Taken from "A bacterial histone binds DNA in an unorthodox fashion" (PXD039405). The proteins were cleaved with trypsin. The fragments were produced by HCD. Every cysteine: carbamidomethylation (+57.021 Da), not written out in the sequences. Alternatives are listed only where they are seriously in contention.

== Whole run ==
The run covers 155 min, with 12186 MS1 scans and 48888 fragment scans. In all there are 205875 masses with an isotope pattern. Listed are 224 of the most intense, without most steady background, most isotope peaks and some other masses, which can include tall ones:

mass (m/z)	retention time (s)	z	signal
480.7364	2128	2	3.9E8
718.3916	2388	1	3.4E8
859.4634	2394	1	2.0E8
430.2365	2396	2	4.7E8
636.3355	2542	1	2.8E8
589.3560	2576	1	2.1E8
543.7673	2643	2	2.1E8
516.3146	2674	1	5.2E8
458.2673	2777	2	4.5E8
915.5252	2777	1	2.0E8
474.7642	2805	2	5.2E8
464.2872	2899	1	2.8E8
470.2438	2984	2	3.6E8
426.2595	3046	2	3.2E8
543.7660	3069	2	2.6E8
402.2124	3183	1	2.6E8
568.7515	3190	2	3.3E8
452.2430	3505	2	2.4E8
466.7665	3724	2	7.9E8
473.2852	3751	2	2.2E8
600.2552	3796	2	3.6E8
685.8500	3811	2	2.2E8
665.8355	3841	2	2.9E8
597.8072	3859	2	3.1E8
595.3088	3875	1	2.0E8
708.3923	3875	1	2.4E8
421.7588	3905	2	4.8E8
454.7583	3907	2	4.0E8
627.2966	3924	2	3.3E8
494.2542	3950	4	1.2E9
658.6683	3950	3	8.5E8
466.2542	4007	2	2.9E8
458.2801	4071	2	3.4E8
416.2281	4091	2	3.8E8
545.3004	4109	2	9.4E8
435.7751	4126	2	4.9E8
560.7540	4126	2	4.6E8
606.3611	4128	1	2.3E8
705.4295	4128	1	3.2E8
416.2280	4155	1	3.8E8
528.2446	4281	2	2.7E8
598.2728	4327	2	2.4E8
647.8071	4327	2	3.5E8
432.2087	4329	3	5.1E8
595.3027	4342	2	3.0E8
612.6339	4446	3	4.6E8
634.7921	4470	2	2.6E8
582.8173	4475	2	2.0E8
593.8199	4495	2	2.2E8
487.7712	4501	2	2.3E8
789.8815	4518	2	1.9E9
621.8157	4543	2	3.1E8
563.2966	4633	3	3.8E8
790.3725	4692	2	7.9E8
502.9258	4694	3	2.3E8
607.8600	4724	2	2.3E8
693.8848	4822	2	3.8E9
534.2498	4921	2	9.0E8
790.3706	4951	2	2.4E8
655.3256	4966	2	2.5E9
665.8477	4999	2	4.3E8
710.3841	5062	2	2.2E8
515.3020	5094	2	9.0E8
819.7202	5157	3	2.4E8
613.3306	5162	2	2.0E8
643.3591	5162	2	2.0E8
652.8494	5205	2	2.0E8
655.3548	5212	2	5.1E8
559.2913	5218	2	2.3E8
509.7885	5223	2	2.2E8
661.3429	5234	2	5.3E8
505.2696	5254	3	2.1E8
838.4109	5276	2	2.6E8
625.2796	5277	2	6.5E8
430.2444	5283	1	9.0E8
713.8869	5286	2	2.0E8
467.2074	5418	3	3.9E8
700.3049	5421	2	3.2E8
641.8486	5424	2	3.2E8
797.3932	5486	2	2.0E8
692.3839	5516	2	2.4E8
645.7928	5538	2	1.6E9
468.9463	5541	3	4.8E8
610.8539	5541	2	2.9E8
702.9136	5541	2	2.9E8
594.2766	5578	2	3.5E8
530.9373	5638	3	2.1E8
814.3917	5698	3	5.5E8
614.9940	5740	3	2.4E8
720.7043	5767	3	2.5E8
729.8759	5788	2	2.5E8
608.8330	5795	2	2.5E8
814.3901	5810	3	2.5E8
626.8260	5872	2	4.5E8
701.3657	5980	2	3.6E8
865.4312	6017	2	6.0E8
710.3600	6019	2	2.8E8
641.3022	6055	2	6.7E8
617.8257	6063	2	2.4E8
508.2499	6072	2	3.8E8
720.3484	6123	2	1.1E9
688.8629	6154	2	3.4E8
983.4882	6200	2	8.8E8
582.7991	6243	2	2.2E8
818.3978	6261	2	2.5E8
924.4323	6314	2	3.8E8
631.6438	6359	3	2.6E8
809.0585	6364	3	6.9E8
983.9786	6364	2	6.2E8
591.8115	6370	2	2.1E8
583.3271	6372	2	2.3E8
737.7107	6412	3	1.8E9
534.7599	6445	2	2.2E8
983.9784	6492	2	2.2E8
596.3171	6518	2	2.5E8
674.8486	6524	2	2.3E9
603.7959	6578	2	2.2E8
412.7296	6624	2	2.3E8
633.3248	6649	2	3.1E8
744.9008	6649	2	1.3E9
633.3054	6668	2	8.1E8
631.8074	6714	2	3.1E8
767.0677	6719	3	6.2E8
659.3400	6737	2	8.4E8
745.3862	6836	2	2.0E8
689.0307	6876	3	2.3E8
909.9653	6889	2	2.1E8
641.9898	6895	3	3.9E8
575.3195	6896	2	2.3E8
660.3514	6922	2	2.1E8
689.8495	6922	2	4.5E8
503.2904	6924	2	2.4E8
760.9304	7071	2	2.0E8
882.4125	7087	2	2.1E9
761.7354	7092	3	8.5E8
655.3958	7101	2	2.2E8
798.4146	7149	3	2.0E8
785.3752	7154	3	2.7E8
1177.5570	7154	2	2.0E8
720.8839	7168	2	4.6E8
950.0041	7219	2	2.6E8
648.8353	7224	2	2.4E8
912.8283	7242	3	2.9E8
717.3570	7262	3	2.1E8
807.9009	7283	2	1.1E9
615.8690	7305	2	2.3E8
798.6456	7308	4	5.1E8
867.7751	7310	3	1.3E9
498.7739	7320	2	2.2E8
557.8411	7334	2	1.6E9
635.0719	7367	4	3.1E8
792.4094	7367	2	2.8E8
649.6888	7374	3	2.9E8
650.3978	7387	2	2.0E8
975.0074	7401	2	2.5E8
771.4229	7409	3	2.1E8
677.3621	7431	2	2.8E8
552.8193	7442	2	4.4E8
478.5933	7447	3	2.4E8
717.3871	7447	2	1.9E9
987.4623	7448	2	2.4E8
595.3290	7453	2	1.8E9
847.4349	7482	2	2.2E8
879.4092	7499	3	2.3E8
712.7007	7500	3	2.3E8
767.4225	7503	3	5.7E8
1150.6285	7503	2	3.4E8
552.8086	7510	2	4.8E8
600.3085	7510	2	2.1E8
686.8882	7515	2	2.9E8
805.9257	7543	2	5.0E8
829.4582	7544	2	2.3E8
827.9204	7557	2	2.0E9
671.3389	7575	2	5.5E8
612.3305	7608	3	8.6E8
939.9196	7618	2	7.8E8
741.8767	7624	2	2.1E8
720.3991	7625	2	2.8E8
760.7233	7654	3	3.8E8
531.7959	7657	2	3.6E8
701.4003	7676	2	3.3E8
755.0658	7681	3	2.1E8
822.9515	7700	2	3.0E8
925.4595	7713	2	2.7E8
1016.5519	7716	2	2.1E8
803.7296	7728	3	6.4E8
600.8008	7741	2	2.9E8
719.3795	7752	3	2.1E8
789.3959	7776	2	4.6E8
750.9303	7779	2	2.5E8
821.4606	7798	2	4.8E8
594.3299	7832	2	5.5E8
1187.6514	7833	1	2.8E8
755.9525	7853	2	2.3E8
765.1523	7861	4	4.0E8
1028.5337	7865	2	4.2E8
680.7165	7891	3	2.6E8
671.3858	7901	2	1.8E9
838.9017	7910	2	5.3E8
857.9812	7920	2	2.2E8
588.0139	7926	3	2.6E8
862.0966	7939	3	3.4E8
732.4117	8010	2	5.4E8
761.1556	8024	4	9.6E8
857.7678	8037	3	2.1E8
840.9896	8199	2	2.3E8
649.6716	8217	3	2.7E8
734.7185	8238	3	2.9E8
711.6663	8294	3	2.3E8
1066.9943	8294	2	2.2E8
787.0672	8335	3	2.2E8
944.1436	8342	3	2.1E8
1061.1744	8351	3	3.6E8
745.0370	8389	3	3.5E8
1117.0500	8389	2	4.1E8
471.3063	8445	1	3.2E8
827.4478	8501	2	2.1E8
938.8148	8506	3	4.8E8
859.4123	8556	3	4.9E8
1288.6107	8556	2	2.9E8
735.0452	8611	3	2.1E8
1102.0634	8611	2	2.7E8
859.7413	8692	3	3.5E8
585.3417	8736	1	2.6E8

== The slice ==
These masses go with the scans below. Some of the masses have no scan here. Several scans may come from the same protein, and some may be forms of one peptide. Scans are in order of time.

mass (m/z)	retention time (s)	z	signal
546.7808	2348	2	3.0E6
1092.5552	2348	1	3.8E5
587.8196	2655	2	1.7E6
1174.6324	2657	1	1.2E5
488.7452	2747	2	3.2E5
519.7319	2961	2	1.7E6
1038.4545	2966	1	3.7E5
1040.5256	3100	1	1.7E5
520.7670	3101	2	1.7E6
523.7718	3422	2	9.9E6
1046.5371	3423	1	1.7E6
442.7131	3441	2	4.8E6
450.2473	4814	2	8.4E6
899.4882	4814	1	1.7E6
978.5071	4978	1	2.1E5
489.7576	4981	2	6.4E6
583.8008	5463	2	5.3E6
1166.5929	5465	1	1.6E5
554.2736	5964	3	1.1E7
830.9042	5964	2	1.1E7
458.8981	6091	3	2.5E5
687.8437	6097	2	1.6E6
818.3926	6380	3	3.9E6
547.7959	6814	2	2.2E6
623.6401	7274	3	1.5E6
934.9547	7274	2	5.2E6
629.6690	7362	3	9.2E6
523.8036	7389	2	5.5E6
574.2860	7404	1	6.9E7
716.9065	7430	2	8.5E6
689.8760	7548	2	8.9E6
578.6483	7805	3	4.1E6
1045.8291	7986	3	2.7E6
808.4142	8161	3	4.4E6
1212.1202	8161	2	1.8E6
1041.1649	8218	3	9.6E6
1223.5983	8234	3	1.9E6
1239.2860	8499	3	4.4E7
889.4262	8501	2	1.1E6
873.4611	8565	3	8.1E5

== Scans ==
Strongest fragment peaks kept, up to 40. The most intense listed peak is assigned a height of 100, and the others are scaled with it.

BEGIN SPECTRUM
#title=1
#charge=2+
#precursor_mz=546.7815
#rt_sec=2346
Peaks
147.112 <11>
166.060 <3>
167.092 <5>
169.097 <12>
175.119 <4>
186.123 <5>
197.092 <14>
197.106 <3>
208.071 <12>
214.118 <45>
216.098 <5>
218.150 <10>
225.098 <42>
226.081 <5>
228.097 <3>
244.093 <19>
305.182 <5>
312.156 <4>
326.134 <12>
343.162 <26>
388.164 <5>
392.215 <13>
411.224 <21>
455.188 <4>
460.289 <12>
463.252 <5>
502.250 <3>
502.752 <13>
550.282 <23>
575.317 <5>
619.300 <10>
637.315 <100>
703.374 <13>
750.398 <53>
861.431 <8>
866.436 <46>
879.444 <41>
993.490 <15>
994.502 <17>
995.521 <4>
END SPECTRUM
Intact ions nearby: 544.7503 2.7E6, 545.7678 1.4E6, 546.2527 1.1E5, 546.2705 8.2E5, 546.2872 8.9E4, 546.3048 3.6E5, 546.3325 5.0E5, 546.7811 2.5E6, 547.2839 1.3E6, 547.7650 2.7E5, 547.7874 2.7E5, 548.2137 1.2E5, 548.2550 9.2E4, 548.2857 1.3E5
Match: VNEISSASSAK [0.99]
Peak assignments: 147.112 [y1] | 186.123 [a2] | 197.092 [b2-NH3] | 214.118 [b2] | 216.098 [int(NE-CO)] | 218.150 [y2] | 226.081 [int(NE-H2O)] | 244.093 [int(NE)] | 305.182 [y3] | 326.134 [b3-NH3] | 343.162 [b3] | 392.215 [y4] | 463.252 [y5] | 550.282 [y6] | 619.300 [y7-H2O] | 637.315 [y7] | 750.398 [y8] | 861.431 [y9-H2O] | 879.444 [y9] | 993.490 [y10] | 994.502 [y10 13C]

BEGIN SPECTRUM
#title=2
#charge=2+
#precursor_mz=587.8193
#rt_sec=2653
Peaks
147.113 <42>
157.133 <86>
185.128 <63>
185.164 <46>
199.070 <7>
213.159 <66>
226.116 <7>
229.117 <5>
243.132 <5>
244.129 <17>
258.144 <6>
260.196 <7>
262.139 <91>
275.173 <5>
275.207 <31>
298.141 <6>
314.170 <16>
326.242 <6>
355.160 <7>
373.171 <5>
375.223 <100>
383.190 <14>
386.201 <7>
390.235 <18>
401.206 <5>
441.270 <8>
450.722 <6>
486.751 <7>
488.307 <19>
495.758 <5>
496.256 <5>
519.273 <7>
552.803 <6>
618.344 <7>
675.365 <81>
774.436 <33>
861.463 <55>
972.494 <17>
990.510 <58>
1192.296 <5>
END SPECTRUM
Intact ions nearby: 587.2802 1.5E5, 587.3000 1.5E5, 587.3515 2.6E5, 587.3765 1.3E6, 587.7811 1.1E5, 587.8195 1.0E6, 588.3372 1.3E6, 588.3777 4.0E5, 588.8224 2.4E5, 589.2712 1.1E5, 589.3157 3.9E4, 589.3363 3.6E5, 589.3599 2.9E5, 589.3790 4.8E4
Match: ALESVGVEDKK [0.99]
Peak assignments: 147.113 [y1] | 157.133 [a2] | 185.128 [b2] | 229.117 [int(VE)] | 243.132 [int(LE)] | 244.129 [int(DK)] | 275.207 [y2] | 314.170 [b3] | 355.160 [int(EDK-H2O)] | 373.171 [int(EDK)] | 383.190 [b4-H2O] | 390.235 [y3] | 401.206 [b4] | 486.751 [y9-H2O 2+] | 495.758 [y9 2+] | 496.256 [y9 2+ 13C] | 519.273 [y4] | 618.344 [y5] | 675.365 [y6] | 774.436 [y7] | 861.463 [y8] | 972.494 [y9-H2O] | 990.510 [y9]

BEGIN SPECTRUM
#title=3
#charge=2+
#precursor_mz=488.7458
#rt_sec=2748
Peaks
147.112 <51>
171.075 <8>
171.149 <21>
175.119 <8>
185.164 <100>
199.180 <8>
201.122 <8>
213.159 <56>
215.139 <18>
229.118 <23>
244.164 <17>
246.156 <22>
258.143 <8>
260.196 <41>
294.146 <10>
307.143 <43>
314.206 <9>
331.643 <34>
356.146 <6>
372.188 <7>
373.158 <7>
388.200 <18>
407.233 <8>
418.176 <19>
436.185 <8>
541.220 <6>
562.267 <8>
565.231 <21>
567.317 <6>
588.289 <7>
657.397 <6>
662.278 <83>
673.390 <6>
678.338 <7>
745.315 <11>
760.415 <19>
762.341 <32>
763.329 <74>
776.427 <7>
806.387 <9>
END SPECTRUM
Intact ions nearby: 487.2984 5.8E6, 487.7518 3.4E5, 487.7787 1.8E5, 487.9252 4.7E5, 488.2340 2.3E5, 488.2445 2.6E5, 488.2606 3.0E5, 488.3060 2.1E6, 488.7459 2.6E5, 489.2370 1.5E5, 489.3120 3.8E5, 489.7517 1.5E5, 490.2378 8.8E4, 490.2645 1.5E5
Match: VLTPEECK isolated at M+1 [0.99]
Peak assignments: 147.112 [y1] | 185.164 [a2] | 213.159 [b2] | 215.139 [int(LT)] | 307.143 [y2] | 314.206 [b3] | 331.643 [y5 2+] | 356.146 [int(PEE)] | 373.158 [y6-H2O 2+] | 418.176 [y3-H2O] | 436.185 [y3] | 565.231 [y4] | 662.278 [y5] | 745.315 [y6-H2O] | 763.329 [y6]

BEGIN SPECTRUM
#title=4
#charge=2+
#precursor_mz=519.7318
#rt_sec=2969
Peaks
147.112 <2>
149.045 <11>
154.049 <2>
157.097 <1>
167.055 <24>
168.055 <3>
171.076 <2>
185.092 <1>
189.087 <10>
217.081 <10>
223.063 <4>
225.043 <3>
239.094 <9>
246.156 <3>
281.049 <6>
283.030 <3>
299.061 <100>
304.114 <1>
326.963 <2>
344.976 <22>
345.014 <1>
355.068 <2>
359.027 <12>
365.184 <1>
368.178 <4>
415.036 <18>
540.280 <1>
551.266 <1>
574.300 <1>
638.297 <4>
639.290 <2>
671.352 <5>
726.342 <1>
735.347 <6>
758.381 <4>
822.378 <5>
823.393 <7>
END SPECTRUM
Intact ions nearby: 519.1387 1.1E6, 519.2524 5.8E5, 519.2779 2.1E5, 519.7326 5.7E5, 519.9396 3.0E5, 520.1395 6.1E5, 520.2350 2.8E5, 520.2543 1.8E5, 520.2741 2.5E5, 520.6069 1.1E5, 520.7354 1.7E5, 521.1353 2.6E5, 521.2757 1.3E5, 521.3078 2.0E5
Match: SESPSWM(ox)AK [0.90]
Peak assignments: 147.112 [y1] | 189.087 [a2] | 217.081 [b2] | 304.114 [b3] | 365.184 [y3] | 368.178 [y6 2+] | 551.266 [y4] | 574.300 [y5-CH4SO] | 638.297 [y5] | 671.352 [y6-CH4SO] | 735.347 [y6] | 758.381 [y7-CH4SO] | 822.378 [y7]

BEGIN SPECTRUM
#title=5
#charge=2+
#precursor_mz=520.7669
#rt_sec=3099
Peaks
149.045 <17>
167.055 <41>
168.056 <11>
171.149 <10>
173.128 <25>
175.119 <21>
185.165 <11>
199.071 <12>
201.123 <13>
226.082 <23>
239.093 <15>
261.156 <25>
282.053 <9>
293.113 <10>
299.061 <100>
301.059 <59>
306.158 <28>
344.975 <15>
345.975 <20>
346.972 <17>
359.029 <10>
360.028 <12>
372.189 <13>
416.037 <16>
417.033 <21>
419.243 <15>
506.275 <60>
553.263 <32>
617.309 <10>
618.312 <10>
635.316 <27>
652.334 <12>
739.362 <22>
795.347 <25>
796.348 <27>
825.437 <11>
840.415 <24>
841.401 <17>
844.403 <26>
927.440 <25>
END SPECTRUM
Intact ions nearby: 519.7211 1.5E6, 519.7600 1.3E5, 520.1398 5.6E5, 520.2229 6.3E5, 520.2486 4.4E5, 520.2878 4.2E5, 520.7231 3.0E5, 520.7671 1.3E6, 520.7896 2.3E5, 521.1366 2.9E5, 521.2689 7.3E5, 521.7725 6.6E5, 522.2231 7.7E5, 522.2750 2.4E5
Match: LSTSVYENK [0.99]
Peak assignments: 173.128 [a2] | 201.123 [b2] | 261.156 [y2] | 372.189 [y3-H2O] | 553.263 [y4] | 652.334 [y5] | 739.362 [y6] | 840.415 [y7] | 927.440 [y8]

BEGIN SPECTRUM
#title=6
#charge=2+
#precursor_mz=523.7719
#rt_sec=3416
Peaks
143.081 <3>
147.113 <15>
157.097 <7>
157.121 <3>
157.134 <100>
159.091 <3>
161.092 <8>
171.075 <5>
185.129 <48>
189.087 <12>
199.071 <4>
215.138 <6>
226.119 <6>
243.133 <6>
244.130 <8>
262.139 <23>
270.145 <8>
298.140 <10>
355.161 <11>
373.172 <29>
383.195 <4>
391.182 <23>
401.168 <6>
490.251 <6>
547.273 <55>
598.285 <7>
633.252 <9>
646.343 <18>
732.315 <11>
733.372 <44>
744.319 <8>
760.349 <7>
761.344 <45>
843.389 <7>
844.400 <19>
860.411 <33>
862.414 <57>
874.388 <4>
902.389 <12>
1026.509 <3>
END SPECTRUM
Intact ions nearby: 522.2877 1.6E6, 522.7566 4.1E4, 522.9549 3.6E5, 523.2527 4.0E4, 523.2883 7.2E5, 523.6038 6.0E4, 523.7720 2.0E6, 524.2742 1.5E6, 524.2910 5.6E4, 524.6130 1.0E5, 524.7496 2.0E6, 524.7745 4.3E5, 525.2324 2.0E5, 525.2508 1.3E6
Against scan 2, the neutral mass is about 128.09 Da lighter. Recurring here: that scan's b2 and y1. Shifted by that mass: scan 2's y3 to 262.139 (y2 here), y4 to 391.182 (y3 here), y5 to 490.251 (y4 here), y6 to 547.273 (y5 here), y7 to 646.343 (y6 here).
Match: ALESVGVEDK [0.99]
Peak assignments: 147.113 [y1] | 157.097 [int(VG)] | 157.134 [a2] | 185.129 [b2] | 215.138 [int(LE-CO)] | 243.133 [int(LE)] | 244.130 [y2-H2O] | 262.139 [y2] | 373.172 [y3-H2O] | 383.195 [b4-H2O] | 391.182 [y3] | 401.168 [int(GVED)] | 490.251 [y4] | 547.273 [y5] | 646.343 [y6] | 733.372 [y7] | 844.400 [y8-H2O] | 862.414 [y8]

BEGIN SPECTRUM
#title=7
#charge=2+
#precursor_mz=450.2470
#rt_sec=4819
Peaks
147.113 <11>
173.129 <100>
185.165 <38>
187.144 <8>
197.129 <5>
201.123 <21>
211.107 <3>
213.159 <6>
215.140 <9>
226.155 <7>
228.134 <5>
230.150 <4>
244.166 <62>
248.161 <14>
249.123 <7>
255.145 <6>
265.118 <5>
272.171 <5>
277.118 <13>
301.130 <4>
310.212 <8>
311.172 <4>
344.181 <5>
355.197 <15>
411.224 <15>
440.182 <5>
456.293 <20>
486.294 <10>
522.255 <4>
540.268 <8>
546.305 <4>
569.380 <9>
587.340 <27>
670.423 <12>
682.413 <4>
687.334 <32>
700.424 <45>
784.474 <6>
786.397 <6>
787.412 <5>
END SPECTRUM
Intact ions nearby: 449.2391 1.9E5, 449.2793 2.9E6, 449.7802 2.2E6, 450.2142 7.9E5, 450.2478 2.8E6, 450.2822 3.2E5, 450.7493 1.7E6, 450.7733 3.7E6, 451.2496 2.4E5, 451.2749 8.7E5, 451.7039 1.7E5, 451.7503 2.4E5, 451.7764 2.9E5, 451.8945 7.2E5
Match: LVFEYTK [0.99]
Peak assignments: 147.113 [y1] | 185.165 [a2] | 213.159 [b2] | 230.150 [y2-H2O] | 248.161 [y2] | 411.224 [y3] | 440.182 [int(FEY)] | 522.255 [y4-H2O] | 540.268 [y4] | 687.334 [y5] | 786.397 [y6]

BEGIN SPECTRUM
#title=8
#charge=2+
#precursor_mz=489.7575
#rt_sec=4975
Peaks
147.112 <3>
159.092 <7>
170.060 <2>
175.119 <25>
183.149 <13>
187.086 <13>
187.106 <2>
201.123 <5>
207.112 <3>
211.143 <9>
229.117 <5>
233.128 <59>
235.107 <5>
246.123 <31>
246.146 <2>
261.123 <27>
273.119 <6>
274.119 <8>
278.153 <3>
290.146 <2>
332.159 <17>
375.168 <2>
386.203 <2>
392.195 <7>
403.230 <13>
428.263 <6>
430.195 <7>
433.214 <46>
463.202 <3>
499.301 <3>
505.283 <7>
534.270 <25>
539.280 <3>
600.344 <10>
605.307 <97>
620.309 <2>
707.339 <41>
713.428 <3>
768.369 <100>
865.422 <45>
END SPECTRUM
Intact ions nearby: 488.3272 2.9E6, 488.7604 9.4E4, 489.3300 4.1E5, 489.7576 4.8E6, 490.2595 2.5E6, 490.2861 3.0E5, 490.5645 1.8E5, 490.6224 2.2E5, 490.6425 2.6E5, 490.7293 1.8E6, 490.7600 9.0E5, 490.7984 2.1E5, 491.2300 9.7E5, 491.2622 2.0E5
Match: IPYAMIDR [0.99]
Peak assignments: 175.119 [y1] | 183.149 [a2] | 201.123 [int(ID-CO)] | 207.112 [int(YA-CO)] | 211.143 [b2] | 229.117 [int(ID)] | 233.128 [int(PY-CO)] | 235.107 [int(YA)] | 261.123 [int(PY)] | 273.119 [y2-NH3] | 290.146 [y2] | 332.159 [int(PYA)] | 386.203 [y3-NH3] | 403.230 [y3] | 433.214 [y7 2+] | 463.202 [int(PYAM)] | 534.270 [y4] | 605.307 [y5] | 768.369 [y6] | 865.422 [y7]
Likely interfering peptide: SWSDLNMK (2+, m/z 490.73): 147.112 [y1] | 274.119 [b2] | 278.153 [y2] | 392.195 [y3] | 505.283 [y4] | 620.309 [y5] | 707.339 [y6]

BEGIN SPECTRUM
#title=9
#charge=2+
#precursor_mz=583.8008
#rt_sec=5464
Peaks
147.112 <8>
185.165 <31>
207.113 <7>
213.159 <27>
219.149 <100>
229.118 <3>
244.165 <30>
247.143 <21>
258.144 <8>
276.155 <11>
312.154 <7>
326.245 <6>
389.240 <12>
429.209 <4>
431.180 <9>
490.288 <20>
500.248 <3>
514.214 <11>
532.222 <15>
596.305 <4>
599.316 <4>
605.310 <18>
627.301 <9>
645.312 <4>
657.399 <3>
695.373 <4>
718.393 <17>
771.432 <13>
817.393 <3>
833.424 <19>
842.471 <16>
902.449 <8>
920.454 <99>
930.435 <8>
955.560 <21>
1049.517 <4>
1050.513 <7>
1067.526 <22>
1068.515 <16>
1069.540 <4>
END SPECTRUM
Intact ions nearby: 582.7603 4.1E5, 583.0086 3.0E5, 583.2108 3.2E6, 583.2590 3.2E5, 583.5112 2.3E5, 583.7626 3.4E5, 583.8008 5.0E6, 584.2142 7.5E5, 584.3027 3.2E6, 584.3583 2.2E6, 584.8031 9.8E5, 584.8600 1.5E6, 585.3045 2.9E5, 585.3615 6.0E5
Match: VFSDIDTLEK [0.99]
Peak assignments: 147.112 [y1] | 219.149 [a2] | 229.118 [int(DI)] | 247.143 [b2] | 258.144 [y2-H2O] | 276.155 [y2] | 389.240 [y3] | 490.288 [y4] | 605.310 [y5] | 718.393 [y6] | 833.424 [y7] | 902.449 [y8-H2O] | 920.454 [y8] | 1049.517 [y9-H2O] | 1067.526 [y9]
Likely interfering peptide: VLLANSNLVPK (2+, m/z 584.36): 213.159 [b2] | 244.165 [y2] | 326.245 [b3] | 771.432 [y7] | 842.471 [y8] | 955.560 [y9]

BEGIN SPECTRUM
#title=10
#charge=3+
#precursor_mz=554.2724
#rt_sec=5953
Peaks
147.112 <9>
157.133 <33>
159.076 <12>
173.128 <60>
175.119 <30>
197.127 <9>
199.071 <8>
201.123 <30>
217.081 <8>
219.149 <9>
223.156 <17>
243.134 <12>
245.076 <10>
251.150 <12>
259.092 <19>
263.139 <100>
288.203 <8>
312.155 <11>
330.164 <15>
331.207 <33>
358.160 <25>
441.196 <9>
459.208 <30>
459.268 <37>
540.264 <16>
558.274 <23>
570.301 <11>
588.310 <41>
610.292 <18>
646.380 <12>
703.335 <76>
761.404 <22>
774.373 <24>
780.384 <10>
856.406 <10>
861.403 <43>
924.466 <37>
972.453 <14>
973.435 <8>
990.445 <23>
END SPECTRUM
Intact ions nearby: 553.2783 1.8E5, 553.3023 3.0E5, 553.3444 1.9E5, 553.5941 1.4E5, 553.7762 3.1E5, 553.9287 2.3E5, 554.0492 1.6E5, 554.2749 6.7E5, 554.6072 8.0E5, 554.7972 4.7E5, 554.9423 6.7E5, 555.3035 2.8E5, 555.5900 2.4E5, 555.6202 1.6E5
Match: TVEEVLESADEQGVR [0.99]
Peak assignments: 159.076 [int(SA)] | 173.128 [a2] | 175.119 [y1] | 199.071 [int(ES-H2O)] | 201.123 [b2] | 217.081 [int(ES)] | 243.134 [int(LE)] | 245.076 [int(DE)] | 259.092 [int(EE)] | 312.155 [b3-H2O] | 330.164 [b3] | 331.207 [y3] | 358.160 [int(VEE)] | 441.196 [b4-H2O] | 459.208 [b4] | 459.268 [y4] | 540.264 [b5-H2O] | 558.274 [b5] | 570.301 [y5-H2O] | 588.310 [y5] | 703.335 [y6] | 774.373 [y7] | 780.384 [y14 2+] | 861.403 [y8] | 990.445 [y9]

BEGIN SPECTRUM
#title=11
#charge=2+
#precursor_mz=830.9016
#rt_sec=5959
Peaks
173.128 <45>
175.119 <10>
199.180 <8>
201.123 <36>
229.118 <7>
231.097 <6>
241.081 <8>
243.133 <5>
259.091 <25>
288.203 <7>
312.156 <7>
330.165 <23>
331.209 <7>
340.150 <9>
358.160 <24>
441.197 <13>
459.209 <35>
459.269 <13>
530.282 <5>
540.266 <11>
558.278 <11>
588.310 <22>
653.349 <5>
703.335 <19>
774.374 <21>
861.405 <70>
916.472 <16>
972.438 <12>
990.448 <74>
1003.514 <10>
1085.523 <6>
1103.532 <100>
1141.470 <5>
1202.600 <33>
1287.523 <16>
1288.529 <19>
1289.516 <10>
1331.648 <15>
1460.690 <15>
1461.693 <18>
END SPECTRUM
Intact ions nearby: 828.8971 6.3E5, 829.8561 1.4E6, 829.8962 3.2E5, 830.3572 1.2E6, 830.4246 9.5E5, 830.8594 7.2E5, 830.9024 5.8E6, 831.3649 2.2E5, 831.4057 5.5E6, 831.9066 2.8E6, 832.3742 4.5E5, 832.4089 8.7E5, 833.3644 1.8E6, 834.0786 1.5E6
Same neutral mass as scan 10, at another charge and at about the same time. Shared peaks include scan 10's y1, y3, y4, y5, y6, y7, y8 and y9.
Match: TVEEVLESADEQGVR [0.99]
Peak assignments: 173.128 [a2] | 175.119 [y1] | 201.123 [b2] | 229.118 [int(VE)] | 231.097 [int(EE-CO)] | 241.081 [int(EE-H2O)] | 243.133 [int(LE)] | 259.091 [int(EE)] | 312.156 [b3-H2O] | 330.165 [b3] | 331.209 [y3] | 340.150 [int(VEE-H2O)] | 358.160 [int(VEE)] | 441.197 [b4-H2O] | 459.209 [b4] | 459.269 [y4] | 530.282 [a5] | 540.266 [b5-H2O] | 558.278 [b5] | 588.310 [y5] | 653.349 [b6-H2O] | 703.335 [y6] | 774.374 [y7] | 861.405 [y8] | 972.438 [y9-H2O] | 990.448 [y9] | 1085.523 [y10-H2O] | 1103.532 [y10] | 1202.600 [y11] | 1331.648 [y12] | 1460.690 [y13] | 1461.693 [y13 13C]

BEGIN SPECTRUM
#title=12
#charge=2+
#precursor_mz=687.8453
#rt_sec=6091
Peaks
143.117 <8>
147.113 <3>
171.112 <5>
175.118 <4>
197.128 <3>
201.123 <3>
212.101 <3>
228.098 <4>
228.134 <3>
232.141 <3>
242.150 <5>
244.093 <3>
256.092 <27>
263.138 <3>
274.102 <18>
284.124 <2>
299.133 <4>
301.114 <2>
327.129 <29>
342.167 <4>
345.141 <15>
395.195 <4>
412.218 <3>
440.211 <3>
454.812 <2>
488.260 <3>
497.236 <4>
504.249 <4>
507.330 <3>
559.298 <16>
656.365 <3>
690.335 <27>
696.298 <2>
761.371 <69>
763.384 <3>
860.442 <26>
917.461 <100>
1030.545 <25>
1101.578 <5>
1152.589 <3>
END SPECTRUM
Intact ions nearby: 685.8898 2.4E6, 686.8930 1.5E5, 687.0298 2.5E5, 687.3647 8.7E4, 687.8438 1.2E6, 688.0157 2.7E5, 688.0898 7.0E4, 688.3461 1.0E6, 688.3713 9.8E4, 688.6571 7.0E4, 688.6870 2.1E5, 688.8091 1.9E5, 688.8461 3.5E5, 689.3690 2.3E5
Match: DGTALGVAMANAAGR [0.99]
Peak assignments: 143.117 [int(LG-CO)] | 171.112 [int(LG)] | 175.118 [y1] | 228.134 [int(GVA)] | 232.141 [y2] | 242.150 [int(ALG)] | 256.092 [b3-H2O] | 274.102 [b3] | 327.129 [b4-H2O] | 345.141 [b4] | 440.211 [b5-H2O] | 488.260 [y5] | 497.236 [b6-H2O] | 559.298 [y6] | 690.335 [y7] | 761.371 [y8] | 860.442 [y9] | 917.461 [y10] | 1030.545 [y11] | 1101.578 [y12]

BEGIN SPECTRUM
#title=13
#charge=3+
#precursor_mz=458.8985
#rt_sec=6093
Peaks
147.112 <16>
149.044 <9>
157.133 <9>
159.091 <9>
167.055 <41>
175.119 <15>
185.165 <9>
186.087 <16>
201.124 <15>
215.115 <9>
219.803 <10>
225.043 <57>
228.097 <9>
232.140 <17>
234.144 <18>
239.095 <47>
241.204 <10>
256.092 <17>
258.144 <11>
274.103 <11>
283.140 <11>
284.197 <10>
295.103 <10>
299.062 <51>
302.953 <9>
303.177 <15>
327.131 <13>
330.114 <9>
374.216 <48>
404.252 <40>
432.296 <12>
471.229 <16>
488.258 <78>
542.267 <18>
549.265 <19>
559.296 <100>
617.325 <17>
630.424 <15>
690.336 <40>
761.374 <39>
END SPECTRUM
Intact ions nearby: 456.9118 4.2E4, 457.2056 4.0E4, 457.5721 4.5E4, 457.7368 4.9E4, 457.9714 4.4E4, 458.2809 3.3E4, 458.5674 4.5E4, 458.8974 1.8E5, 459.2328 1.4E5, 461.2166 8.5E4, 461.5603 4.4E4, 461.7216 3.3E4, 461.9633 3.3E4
Same neutral mass as scan 12, in a different charge state and at about the same time. Shared peaks include scan 12's b3, y1, y2, y5, y6, y7 and y8.
Match: DGTALGVAMANAAGR [0.99]
Peak assignments: 175.119 [y1] | 186.087 [int(AN)] | 215.115 [y2-NH3] | 232.140 [y2] | 256.092 [b3-H2O] | 274.103 [b3] | 303.177 [y3] | 327.131 [b4-H2O] | 374.216 [y4] | 471.229 [y5-NH3] | 488.258 [y5] | 542.267 [y6-NH3] | 559.296 [y6] | 690.336 [y7] | 761.374 [y8]

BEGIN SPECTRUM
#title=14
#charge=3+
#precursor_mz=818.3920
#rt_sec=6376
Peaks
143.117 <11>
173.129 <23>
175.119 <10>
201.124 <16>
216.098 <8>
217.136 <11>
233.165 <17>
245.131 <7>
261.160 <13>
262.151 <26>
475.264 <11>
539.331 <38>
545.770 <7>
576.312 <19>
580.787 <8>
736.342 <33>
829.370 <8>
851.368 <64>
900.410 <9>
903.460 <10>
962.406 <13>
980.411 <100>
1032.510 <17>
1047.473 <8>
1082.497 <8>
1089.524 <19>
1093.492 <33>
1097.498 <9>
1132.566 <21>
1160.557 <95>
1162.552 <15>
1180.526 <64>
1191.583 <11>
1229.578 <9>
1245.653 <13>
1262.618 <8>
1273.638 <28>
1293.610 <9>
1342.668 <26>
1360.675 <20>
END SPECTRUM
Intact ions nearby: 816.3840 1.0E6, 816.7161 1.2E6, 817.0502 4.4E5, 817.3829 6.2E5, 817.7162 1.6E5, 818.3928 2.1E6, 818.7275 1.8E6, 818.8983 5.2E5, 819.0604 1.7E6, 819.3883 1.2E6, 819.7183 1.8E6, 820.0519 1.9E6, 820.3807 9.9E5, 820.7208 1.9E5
Match: LFIDREEEGAISIEDCTNVSR [0.99]
Peak assignments: 173.129 [int(IS-CO)] | 175.119 [y1] | 201.124 [int(IS)] | 216.098 [int(TN)] | 233.165 [a2] | 261.160 [b2] | 262.151 [y2] | 475.264 [y4] | 576.312 [y5] | 580.787 [b10 2+] | 736.342 [y6] | 851.368 [y7] | 903.460 [b7] | 962.406 [y8-H2O] | 980.411 [y8] | 1032.510 [b8] | 1089.524 [b9] | 1093.492 [y9] | 1132.566 [a10] | 1160.557 [b10] | 1180.526 [y10] | 1245.653 [a11] | 1273.638 [b11] | 1293.610 [y11] | 1342.668 [b12-H2O] | 1360.675 [b12]

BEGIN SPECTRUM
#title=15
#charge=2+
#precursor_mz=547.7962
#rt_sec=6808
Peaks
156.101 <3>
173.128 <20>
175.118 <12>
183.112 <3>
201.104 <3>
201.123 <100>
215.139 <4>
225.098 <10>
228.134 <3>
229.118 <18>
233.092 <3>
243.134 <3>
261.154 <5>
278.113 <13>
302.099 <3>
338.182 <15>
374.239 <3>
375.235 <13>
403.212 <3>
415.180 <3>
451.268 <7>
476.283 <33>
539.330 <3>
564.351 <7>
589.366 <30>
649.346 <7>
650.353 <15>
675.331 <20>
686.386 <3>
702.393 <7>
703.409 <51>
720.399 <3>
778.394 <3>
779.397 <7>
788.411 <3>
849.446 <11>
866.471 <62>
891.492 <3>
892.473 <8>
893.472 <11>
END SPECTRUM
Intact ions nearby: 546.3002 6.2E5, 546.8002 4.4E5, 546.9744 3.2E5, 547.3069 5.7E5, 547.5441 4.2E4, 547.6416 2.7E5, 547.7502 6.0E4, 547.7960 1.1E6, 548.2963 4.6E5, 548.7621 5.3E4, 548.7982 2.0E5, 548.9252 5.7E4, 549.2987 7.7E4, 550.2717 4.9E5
Match: DIYNLTSLR [0.99]
Peak assignments: 175.118 [y1] | 201.123 [a2] | 215.139 [int(LT)] | 228.134 [int(NL)] | 229.118 [b2] | 278.113 [int(YN)] | 375.235 [y3] | 476.283 [y4] | 589.366 [y5] | 686.386 [y6-NH3] | 703.409 [y6] | 849.446 [y7-NH3] | 866.471 [y7]
Likely interfering peptide: SHILISSLLGEDLNK (3+, m/z 546.97): 225.098 [b2] | 261.154 [y2] | 338.182 [b3] | 374.239 [y3] | 451.268 [b4] | 564.351 [b5] | 675.331 [y6] | 788.411 [y7]

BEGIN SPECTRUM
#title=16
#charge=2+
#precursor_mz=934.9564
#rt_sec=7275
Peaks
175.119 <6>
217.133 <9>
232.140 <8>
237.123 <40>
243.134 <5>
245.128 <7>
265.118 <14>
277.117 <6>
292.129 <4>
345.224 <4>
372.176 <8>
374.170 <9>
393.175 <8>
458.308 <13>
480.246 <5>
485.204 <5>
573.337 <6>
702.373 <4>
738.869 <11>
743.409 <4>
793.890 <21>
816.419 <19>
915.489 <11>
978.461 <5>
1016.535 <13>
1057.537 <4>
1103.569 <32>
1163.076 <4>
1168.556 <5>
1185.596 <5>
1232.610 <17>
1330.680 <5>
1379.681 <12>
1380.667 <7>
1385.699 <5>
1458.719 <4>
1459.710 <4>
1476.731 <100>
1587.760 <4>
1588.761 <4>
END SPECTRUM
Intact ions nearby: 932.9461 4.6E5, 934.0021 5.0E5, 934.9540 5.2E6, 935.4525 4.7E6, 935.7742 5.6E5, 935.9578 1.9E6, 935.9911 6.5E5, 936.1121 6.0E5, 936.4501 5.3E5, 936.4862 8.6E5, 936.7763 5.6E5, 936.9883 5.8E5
Match: TYQPFESTVNEDLLGR [0.99]
Peak assignments: 175.119 [y1] | 217.133 [int(PF-CO)] | 232.140 [y2] | 237.123 [a2] | 245.128 [int(PF)] | 265.118 [b2] | 277.117 [int(FE)] | 292.129 [int(YQ)] | 345.224 [y3] | 374.170 [int(PFE)] | 393.175 [b3] | 458.308 [y4] | 573.337 [y5] | 702.373 [y6] | 738.869 [y13 2+] | 793.890 [y14-H2O 2+] | 816.419 [y7] | 915.489 [y8] | 1016.535 [y9] | 1103.569 [y10] | 1232.610 [y11] | 1379.681 [y12] | 1458.719 [y13-H2O] | 1459.710 [y13-NH3] | 1476.731 [y13] | 1587.760 [y14-NH3] | 1588.761 [y14-NH3 13C]

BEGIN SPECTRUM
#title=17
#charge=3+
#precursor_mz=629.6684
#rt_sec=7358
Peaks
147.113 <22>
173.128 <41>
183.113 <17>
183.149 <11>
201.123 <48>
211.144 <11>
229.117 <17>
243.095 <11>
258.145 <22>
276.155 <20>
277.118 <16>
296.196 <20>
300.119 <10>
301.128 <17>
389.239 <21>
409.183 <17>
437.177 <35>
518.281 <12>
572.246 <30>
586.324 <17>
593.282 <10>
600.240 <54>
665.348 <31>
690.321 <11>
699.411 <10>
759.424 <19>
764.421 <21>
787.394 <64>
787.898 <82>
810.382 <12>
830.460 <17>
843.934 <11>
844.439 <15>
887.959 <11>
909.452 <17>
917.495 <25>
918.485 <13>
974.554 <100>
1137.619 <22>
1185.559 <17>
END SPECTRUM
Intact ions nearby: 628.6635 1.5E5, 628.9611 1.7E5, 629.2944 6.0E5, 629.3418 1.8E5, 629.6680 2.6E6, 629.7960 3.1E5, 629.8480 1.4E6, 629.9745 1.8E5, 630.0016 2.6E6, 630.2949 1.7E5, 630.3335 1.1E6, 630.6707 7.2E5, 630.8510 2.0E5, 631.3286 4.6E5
Match: LSLPSDHYPLVFEIEK [0.99]
Peak assignments: 147.113 [y1] | 173.128 [a2] | 183.113 [b2-H2O] | 183.149 [int(LP-CO)] | 201.123 [b2] | 211.144 [int(LP)] | 258.145 [y2-H2O] | 276.155 [y2] | 277.118 [int(FE)] | 296.196 [b3-H2O] | 300.119 [int(PSD)] | 301.128 [int(HY)] | 389.239 [y3] | 437.177 [int(PSDH)] | 518.281 [y4] | 586.324 [int(PLVFE)] | 600.240 [int(PSDHY)] | 665.348 [y5] | 699.411 [int(PLVFEI)] | 764.421 [y6] | 787.394 [y13 2+] | 787.898 [y13 2+ 13C] | 843.934 [y14 2+] | 844.439 [y14 2+ 13C] | 974.554 [y8] | 1137.619 [y9]

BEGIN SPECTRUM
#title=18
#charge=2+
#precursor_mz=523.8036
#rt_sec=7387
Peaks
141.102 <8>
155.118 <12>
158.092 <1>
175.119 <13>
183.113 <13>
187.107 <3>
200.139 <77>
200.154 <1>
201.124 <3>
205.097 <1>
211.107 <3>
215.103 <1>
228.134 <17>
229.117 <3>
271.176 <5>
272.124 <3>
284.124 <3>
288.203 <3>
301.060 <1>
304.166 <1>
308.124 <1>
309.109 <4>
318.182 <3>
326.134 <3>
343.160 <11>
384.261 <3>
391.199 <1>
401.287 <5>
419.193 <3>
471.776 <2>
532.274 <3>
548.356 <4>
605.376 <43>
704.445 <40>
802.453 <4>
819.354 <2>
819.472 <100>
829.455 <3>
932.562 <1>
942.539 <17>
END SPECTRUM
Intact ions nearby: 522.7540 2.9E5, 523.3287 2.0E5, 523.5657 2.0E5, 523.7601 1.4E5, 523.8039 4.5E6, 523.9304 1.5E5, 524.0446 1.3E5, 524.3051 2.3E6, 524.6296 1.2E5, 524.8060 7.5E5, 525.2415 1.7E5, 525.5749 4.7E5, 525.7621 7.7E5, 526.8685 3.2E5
Match: NIDVGFLIR [0.99]
Peak assignments: 158.092 [y1-NH3] | 175.119 [y1] | 187.107 [int(DV-CO)] | 200.139 [a2] | 201.124 [int(ID-CO)] | 205.097 [int(GF)] | 211.107 [b2-NH3] | 215.103 [int(DV)] | 228.134 [b2] | 229.117 [int(ID)] | 271.176 [y2-NH3] | 272.124 [int(DVG)] | 288.203 [y2] | 304.166 [int(VGF)] | 318.182 [int(GFL)] | 326.134 [b3-NH3] | 343.160 [b3] | 384.261 [y3-NH3] | 401.287 [y3] | 419.193 [int(DVGF)] | 548.356 [y4] | 605.376 [y5] | 704.445 [y6] | 802.453 [y7-NH3] | 819.472 [y7] | 932.562 [y8]

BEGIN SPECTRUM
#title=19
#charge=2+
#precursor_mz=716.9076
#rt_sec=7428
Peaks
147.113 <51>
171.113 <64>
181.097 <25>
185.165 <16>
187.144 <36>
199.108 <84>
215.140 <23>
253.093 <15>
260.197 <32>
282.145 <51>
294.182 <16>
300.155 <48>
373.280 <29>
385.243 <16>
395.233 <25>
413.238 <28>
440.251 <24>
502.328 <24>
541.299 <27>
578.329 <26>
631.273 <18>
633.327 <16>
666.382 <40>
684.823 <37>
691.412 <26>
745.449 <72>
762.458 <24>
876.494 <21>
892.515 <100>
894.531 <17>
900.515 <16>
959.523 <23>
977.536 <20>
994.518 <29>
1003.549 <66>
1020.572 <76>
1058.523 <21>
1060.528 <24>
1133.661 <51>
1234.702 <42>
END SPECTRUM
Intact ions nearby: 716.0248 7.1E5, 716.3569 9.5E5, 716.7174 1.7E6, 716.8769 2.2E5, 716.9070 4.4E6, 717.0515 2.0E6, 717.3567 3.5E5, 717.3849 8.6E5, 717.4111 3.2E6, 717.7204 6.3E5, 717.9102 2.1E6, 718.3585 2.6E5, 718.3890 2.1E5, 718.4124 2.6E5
Match: TPTLQFGSVELLK [0.99]
Peak assignments: 147.113 [y1] | 171.113 [a2] | 181.097 [b2-H2O] | 187.144 [int(TL-CO)] | 199.108 [b2] | 215.140 [int(TL)] | 260.197 [y2] | 282.145 [b3-H2O] | 300.155 [b3] | 373.280 [y3] | 385.243 [a4] | 395.233 [b4-H2O] | 413.238 [b4] | 440.251 [int(PTLQ)] | 502.328 [y4] | 541.299 [b5] | 666.382 [y12 2+] | 745.449 [y7] | 892.515 [y8] | 1003.549 [y9-NH3] | 1020.572 [y9] | 1060.528 [b10] | 1133.661 [y10] | 1234.702 [y11]

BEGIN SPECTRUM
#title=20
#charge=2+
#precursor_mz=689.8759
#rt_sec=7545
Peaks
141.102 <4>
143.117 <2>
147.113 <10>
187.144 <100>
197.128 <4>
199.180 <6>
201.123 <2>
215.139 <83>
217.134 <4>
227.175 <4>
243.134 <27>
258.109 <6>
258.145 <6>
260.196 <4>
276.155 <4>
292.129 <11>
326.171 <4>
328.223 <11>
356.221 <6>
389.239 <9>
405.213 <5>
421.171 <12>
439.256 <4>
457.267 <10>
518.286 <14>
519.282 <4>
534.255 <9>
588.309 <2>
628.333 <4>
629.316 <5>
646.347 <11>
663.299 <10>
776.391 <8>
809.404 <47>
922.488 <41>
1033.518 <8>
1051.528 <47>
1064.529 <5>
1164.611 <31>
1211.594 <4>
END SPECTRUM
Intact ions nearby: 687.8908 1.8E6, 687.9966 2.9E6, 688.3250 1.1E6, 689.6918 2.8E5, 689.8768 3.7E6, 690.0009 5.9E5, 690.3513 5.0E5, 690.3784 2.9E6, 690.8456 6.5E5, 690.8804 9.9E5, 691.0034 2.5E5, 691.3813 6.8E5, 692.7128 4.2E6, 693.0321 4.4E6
Match: TLIEIYQELEK [0.99]
Peak assignments: 147.113 [y1] | 187.144 [a2] | 197.128 [b2-H2O] | 199.180 [int(LI-CO)] | 215.139 [b2] | 227.175 [int(LI)] | 243.134 [int(IE)] | 258.109 [int(QE)] | 258.145 [y2-H2O] | 276.155 [y2] | 292.129 [int(YQ)] | 328.223 [b3] | 389.239 [y3] | 405.213 [int(IYQ)] | 421.171 [int(YQE)] | 439.256 [b4-H2O] | 457.267 [b4] | 518.286 [y4] | 519.282 [int(IEIY)] | 534.255 [int(EIYQ)] | 628.333 [y5-H2O] | 629.316 [y5-NH3] | 646.347 [y5] | 809.404 [y6] | 922.488 [y7] | 1033.518 [y8-H2O] | 1051.528 [y8] | 1164.611 [y9]

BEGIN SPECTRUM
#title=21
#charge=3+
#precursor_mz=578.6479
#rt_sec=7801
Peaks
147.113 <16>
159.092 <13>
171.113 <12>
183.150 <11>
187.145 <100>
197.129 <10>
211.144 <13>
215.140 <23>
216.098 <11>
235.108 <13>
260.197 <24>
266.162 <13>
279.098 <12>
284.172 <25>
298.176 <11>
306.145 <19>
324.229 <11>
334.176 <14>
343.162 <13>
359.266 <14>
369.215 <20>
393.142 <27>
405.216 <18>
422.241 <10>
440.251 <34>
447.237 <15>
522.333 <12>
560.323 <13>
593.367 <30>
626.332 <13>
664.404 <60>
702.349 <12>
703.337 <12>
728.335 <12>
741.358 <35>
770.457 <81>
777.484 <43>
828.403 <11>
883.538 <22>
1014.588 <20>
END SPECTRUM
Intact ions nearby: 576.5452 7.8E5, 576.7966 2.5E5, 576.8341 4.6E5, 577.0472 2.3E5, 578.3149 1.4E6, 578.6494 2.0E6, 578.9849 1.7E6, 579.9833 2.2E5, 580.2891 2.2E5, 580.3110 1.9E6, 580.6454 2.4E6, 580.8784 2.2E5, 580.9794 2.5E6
Match: TLYDNLMLPLLYHK [0.99]
Peak assignments: 147.113 [y1] | 187.145 [a2] | 197.129 [b2-H2O] | 215.140 [b2] | 266.162 [y2-H2O] | 284.172 [y2] | 324.229 [int(LPL)] | 343.162 [int(DNL)] | 393.142 [int(YDN)] | 447.237 [y3] | 560.323 [y4] | 702.349 [b6-H2O] | 703.337 [b6-NH3] | 770.457 [y6] | 883.538 [y7] | 1014.588 [y8]

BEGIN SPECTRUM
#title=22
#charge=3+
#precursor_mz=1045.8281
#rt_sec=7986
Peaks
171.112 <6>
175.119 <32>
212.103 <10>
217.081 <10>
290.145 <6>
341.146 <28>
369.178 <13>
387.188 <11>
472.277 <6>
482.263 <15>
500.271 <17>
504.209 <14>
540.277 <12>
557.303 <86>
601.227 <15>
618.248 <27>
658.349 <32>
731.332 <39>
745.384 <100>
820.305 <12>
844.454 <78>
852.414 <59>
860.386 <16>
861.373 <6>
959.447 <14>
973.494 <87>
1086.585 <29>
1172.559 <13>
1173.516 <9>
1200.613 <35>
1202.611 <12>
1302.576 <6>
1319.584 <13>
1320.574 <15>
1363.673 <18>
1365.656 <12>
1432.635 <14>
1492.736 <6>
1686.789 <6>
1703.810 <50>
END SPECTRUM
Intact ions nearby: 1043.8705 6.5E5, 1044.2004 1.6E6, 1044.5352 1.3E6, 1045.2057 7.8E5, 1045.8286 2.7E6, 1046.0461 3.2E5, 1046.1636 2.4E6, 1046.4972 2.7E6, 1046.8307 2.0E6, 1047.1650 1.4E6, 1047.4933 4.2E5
Match: GLSEILDADEEM(ox)IPGGEYNLEVSTPGLDR [0.99]
Peak assignments: 171.112 [b2] | 175.119 [y1] | 212.103 [int(PGG)] | 217.081 [int(SE)] | 290.145 [y2] | 341.146 [int(PGGE)] | 369.178 [b4-H2O] | 387.188 [b4] | 472.277 [a5] | 482.263 [b5-H2O] | 500.271 [b5] | 504.209 [int(PGGEY)] | 540.277 [y5-NH3] | 557.303 [y5] | 618.248 [int(PGGEYN)] | 658.349 [y6] | 745.384 [y7] | 844.454 [y8] | 852.414 [y16 2+] | 973.494 [y9] | 1086.585 [y10] | 1200.613 [y11] | 1319.584 [b12] | 1363.673 [y12] | 1432.635 [b13] | 1492.736 [y13] | 1686.789 [y16-NH3] | 1703.810 [y16]

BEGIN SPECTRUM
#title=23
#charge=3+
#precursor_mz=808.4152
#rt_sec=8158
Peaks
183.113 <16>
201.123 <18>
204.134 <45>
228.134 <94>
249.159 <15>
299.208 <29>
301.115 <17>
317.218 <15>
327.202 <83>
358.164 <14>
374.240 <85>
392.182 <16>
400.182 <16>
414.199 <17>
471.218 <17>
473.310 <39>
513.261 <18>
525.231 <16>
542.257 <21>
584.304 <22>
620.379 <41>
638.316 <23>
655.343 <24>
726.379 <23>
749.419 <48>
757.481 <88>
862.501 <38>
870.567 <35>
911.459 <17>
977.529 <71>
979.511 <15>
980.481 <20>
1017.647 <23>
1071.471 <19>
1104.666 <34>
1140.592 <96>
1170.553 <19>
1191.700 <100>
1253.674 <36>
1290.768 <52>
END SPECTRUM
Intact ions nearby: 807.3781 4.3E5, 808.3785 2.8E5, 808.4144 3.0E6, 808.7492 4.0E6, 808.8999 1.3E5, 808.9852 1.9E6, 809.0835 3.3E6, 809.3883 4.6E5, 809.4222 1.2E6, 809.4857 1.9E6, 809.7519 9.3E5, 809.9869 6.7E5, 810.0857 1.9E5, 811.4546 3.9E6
Match: IANDVAAAQGCVLYDIEFVGLGK [0.98]
Peak assignments: 204.134 [y2] | 228.134 [int(GLG)] | 299.208 [y3-H2O] | 301.115 [int(AND)] | 317.218 [y3] | 327.202 [int(VGLG)] | 374.240 [y4] | 392.182 [int(LYD)] | 400.182 [int(ANDV)] | 414.199 [b4] | 473.310 [y5] | 513.261 [b5] | 584.304 [b6] | 620.379 [y6] | 638.316 [b7-NH3] | 655.343 [b7] | 726.379 [b8] | 749.419 [y7] | 862.501 [y8] | 911.459 [b10] | 977.529 [y9] | 1140.592 [y10] | 1170.553 [b12] | 1253.674 [y11]

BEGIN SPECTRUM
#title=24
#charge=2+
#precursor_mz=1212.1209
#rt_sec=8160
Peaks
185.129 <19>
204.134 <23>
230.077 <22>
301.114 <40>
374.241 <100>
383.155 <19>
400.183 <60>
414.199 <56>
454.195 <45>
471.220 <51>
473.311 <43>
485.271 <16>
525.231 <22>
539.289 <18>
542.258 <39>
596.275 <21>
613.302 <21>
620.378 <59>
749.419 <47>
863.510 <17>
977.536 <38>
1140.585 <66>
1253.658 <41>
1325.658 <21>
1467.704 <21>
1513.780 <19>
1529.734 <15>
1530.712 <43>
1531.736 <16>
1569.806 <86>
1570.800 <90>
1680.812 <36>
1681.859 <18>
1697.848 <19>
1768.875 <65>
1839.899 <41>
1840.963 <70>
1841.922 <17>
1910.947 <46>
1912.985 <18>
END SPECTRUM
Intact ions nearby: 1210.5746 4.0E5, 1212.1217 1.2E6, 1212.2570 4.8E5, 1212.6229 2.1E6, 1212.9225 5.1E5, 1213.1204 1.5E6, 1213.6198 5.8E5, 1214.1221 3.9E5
Same neutral mass as scan 23, at another charge and at about the same time. Shared peaks include scan 23's y2, y4, y5, y6, y7, y9, y10 and y11.
Match: IANDVAAAQGCVLYDIEFVGLGK [0.99]
Peak assignments: 185.129 [b2] | 204.134 [y2] | 230.077 [int(ND)] | 301.114 [int(AND)] | 374.241 [y4] | 400.183 [int(ANDV)] | 414.199 [b4] | 473.311 [y5] | 620.378 [y6] | 749.419 [y7] | 977.536 [y9] | 1140.585 [y10] | 1253.658 [y11] | 1569.806 [y14] | 1570.800 [y14 13C] | 1680.812 [y15-NH3] | 1697.848 [y15] | 1768.875 [y16] | 1839.899 [y17] | 1910.947 [y18]

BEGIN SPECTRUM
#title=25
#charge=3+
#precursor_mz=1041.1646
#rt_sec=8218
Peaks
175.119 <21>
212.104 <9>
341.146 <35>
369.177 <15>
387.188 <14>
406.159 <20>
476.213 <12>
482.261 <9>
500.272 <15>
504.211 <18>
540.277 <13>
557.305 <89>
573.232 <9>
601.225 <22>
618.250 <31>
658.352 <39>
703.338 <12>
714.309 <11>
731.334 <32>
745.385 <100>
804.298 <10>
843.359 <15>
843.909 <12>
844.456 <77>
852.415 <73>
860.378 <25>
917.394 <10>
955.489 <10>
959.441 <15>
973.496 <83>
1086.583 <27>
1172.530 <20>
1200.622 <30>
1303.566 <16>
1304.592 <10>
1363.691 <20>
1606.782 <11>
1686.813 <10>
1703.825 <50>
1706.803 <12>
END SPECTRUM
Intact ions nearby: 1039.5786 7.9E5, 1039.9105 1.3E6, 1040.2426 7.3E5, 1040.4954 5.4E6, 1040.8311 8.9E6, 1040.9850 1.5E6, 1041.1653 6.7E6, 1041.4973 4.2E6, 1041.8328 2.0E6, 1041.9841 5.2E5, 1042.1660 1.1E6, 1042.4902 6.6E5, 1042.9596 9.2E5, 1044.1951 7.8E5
Match: GLSEILDADEEMIPGGEYNLEVSTPGLDR isolated at M+2 [0.99]
Peak assignments: 175.119 [y1] | 212.104 [int(PGG)] | 341.146 [int(PGGE)] | 369.177 [b4-H2O] | 387.188 [b4] | 482.261 [b5-H2O] | 500.272 [b5] | 504.211 [int(PGGEY)] | 540.277 [y5-NH3] | 557.305 [y5] | 618.250 [int(PGGEYN)] | 658.352 [y6] | 745.385 [y7] | 843.909 [y16-NH3 2+] | 844.456 [y8] | 852.415 [y16 2+] | 955.489 [y9-H2O] | 973.496 [y9] | 1086.583 [y10] | 1172.530 [b11] | 1200.622 [y11] | 1303.566 [b12] | 1363.691 [y12] | 1606.782 [y15] | 1686.813 [y16-NH3] | 1703.825 [y16]

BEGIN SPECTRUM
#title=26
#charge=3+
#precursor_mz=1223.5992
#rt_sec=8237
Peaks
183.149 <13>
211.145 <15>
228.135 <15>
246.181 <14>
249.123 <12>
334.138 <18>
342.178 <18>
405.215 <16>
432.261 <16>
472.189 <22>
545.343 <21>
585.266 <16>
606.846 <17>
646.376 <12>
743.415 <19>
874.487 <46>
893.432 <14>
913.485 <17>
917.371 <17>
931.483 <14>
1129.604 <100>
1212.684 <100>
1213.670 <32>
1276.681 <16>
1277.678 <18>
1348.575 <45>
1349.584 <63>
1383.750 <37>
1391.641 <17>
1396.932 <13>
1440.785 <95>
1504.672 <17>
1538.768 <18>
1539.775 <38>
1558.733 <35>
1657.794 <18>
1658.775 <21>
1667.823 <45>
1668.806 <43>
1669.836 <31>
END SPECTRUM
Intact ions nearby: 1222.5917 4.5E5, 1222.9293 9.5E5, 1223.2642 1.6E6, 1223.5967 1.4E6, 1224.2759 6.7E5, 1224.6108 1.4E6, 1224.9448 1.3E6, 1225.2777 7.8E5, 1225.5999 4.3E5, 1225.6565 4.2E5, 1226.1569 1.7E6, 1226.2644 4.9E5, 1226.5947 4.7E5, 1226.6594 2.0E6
Match: FEGVSFTHEGQEPIVQNVEFDFPMNEILWVK isolated at M+3 [0.85] / FEGVTFTHEGQDPIVQNVEFDFPMNEILWVK isolated at M+3 [0.05]
More than one peptide fits the precursor and some of the fragments.
Peak assignments for the leading candidate: 246.181 [y2] | 249.123 [a2] | 334.138 [b3] | 342.178 [int(VQN)] | 432.261 [y3] | 472.189 [int(PMNE)] | 545.343 [y4] | 893.432 [b16 2+] | 1129.604 [y9] | 1276.681 [y10] | 1277.678 [y10 13C] | 1348.575 [b12] | 1349.584 [b12 13C] | 1504.672 [b26 2+] | 1538.768 [y12] | 1539.775 [y12 13C] | 1558.733 [b14] | 1657.794 [b15] | 1667.823 [y13]

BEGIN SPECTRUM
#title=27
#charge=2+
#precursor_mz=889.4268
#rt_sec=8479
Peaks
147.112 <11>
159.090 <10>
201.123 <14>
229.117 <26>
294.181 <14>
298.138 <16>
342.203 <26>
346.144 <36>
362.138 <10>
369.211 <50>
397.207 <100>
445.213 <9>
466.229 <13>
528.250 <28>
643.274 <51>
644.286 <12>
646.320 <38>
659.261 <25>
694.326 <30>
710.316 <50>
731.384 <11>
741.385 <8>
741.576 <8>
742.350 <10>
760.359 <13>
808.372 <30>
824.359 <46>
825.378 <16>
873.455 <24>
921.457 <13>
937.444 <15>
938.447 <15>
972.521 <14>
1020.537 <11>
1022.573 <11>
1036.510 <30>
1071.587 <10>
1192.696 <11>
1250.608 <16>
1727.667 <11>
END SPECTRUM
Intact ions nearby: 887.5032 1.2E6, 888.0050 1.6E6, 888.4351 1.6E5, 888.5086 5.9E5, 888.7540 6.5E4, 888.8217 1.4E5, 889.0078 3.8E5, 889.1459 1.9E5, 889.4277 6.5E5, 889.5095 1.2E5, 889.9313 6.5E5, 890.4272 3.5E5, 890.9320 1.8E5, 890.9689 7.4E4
Match: unknown

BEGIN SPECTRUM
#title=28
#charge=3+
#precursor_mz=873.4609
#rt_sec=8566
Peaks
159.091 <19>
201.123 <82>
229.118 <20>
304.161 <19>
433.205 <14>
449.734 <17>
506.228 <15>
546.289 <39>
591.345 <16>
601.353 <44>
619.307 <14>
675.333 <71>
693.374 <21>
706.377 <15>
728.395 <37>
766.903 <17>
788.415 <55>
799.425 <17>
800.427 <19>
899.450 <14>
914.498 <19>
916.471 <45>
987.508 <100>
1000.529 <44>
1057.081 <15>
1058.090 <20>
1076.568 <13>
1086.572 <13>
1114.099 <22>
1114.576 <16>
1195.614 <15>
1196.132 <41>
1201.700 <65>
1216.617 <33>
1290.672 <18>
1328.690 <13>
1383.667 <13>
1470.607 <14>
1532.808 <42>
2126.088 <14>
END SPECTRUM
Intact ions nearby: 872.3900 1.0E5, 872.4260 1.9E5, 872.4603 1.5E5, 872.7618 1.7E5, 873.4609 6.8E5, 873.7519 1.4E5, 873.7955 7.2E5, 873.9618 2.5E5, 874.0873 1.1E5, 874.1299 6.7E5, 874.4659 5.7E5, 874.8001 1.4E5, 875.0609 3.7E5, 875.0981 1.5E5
Match: DIYNLTSLRDVLEVAQLEIEER [0.99]
Peak assignments: 201.123 [a2] | 229.118 [b2] | 304.161 [y2] | 433.205 [y3] | 449.734 [y7-H2O 2+] | 506.228 [b4] | 546.289 [y4] | 619.307 [b5] | 675.333 [y5] | 693.374 [b12-H2O 2+] | 766.903 [b13 2+] | 788.415 [y6] | 899.450 [y7-NH3] | 916.471 [y7] | 987.508 [y8] | 1000.529 [y17 2+] | 1057.081 [y18 2+] | 1076.568 [b9] | 1086.572 [y9] | 1114.099 [y19 2+] | 1195.614 [y20 2+] | 1290.672 [b11] | 1328.690 [y11] | 1532.808 [b13]

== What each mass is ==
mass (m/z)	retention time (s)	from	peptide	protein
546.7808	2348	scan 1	VNEISSASSAK	batA
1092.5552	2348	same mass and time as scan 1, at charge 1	VNEISSASSAK	batA
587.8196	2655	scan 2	ALESVGVEDKK	rimP
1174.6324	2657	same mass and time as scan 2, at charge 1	ALESVGVEDKK	rimP
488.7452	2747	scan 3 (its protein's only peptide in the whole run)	VLTPEECK isolated at M+1	ABC transporter ATP-binding protein (Q6MM73) (rests on one peptide)
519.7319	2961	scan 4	SESPSWM(ox)AK	rimP
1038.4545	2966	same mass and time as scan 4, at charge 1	SESPSWM(ox)AK	rimP
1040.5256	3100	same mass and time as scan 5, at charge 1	LSTSVYENK	Endonuclease/exonuclease/phosphatase domain-containing protein (Q6MK57)
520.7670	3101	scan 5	LSTSVYENK	Endonuclease/exonuclease/phosphatase domain-containing protein (Q6MK57)
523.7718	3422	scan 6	ALESVGVEDK	rimP
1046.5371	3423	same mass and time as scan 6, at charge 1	ALESVGVEDK	rimP
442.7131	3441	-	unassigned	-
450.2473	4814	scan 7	LVFEYTK	rimP
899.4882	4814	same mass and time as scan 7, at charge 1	LVFEYTK	rimP
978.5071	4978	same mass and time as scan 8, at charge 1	IPYAMIDR	rimP
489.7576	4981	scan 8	IPYAMIDR	rimP
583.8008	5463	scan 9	VFSDIDTLEK	batA
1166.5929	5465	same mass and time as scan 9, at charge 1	VFSDIDTLEK	batA
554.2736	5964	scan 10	TVEEVLESADEQGVR	rimP
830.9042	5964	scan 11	TVEEVLESADEQGVR	rimP
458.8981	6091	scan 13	DGTALGVAMANAAGR	batA
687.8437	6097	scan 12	DGTALGVAMANAAGR	batA
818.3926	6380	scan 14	LFIDREEEGAISIEDCTNVSR	rimP
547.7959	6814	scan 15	DIYNLTSLR	Endonuclease/exonuclease/phosphatase domain-containing protein (Q6MK57)
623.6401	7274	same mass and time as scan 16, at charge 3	TYQPFESTVNEDLLGR	batA
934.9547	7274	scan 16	TYQPFESTVNEDLLGR	batA
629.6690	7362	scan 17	LSLPSDHYPLVFEIEK	Endonuclease/exonuclease/phosphatase domain-containing protein (Q6MK57)
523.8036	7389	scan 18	NIDVGFLIR	Endonuclease/exonuclease/phosphatase domain-containing protein (Q6MK57)
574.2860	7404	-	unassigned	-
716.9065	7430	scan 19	TPTLQFGSVELLK	batA
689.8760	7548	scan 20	TLIEIYQELEK	Endonuclease/exonuclease/phosphatase domain-containing protein (Q6MK57)
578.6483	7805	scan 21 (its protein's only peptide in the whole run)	TLYDNLMLPLLYHK	ABC transporter ATP-binding protein (Q6MM73) (rests on one peptide)
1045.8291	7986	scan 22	GLSEILDADEEM(ox)IPGGEYNLEVSTPGLDR	rimP
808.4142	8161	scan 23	IANDVAAAQGCVLYDIEFVGLGK	rimP
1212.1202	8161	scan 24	IANDVAAAQGCVLYDIEFVGLGK	rimP
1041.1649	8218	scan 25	GLSEILDADEEMIPGGEYNLEVSTPGLDR isolated at M+2	rimP
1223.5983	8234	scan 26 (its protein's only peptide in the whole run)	FEGVSFTHEGQEPIVQNVEFDFPMNEILWVK isolated at M+3	ABC transporter ATP-binding protein (Q6MM73) (rests on one peptide)
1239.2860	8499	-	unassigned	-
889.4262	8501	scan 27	unassigned	-
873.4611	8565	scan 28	DIYNLTSLRDVLEVAQLEIEER	Endonuclease/exonuclease/phosphatase domain-containing protein (Q6MK57)

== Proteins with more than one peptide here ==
- Scans 1, 9, 12, 13, 16 and 19: 5 peptides of VWFA domain-containing protein (batA, Q6MJI3). These scans cover residues 30-42, 156-166, 169-183, 250-265 and 286-295 of its 336 residues.
- Scans 2, 4, 6, 7, 8, 10, 11, 14, 22, 23, 24 and 25: 9 peptides of Ribosome maturation factor RimP (rimP, Q6MMS8). These scans cover residues 2-10, 14-36, 42-91, 114-124, 130-144, 154-161 and 164-170 of its 174 residues.
- Scans 3, 21 and 26: 3 peptides of ABC transporter ATP-binding protein (Bd1769, Q6MM73). These scans cover residues 8-38 and 99-120 of its 236 residues.
- Scans 5, 15, 17, 18, 20 and 28: 6 peptides of Endonuclease/exonuclease/phosphatase domain-containing protein (Bd2555, Q6MK57). These scans cover residues 42-50, 105-113, 207-217, 245-266 and 324-339 of its 343 residues.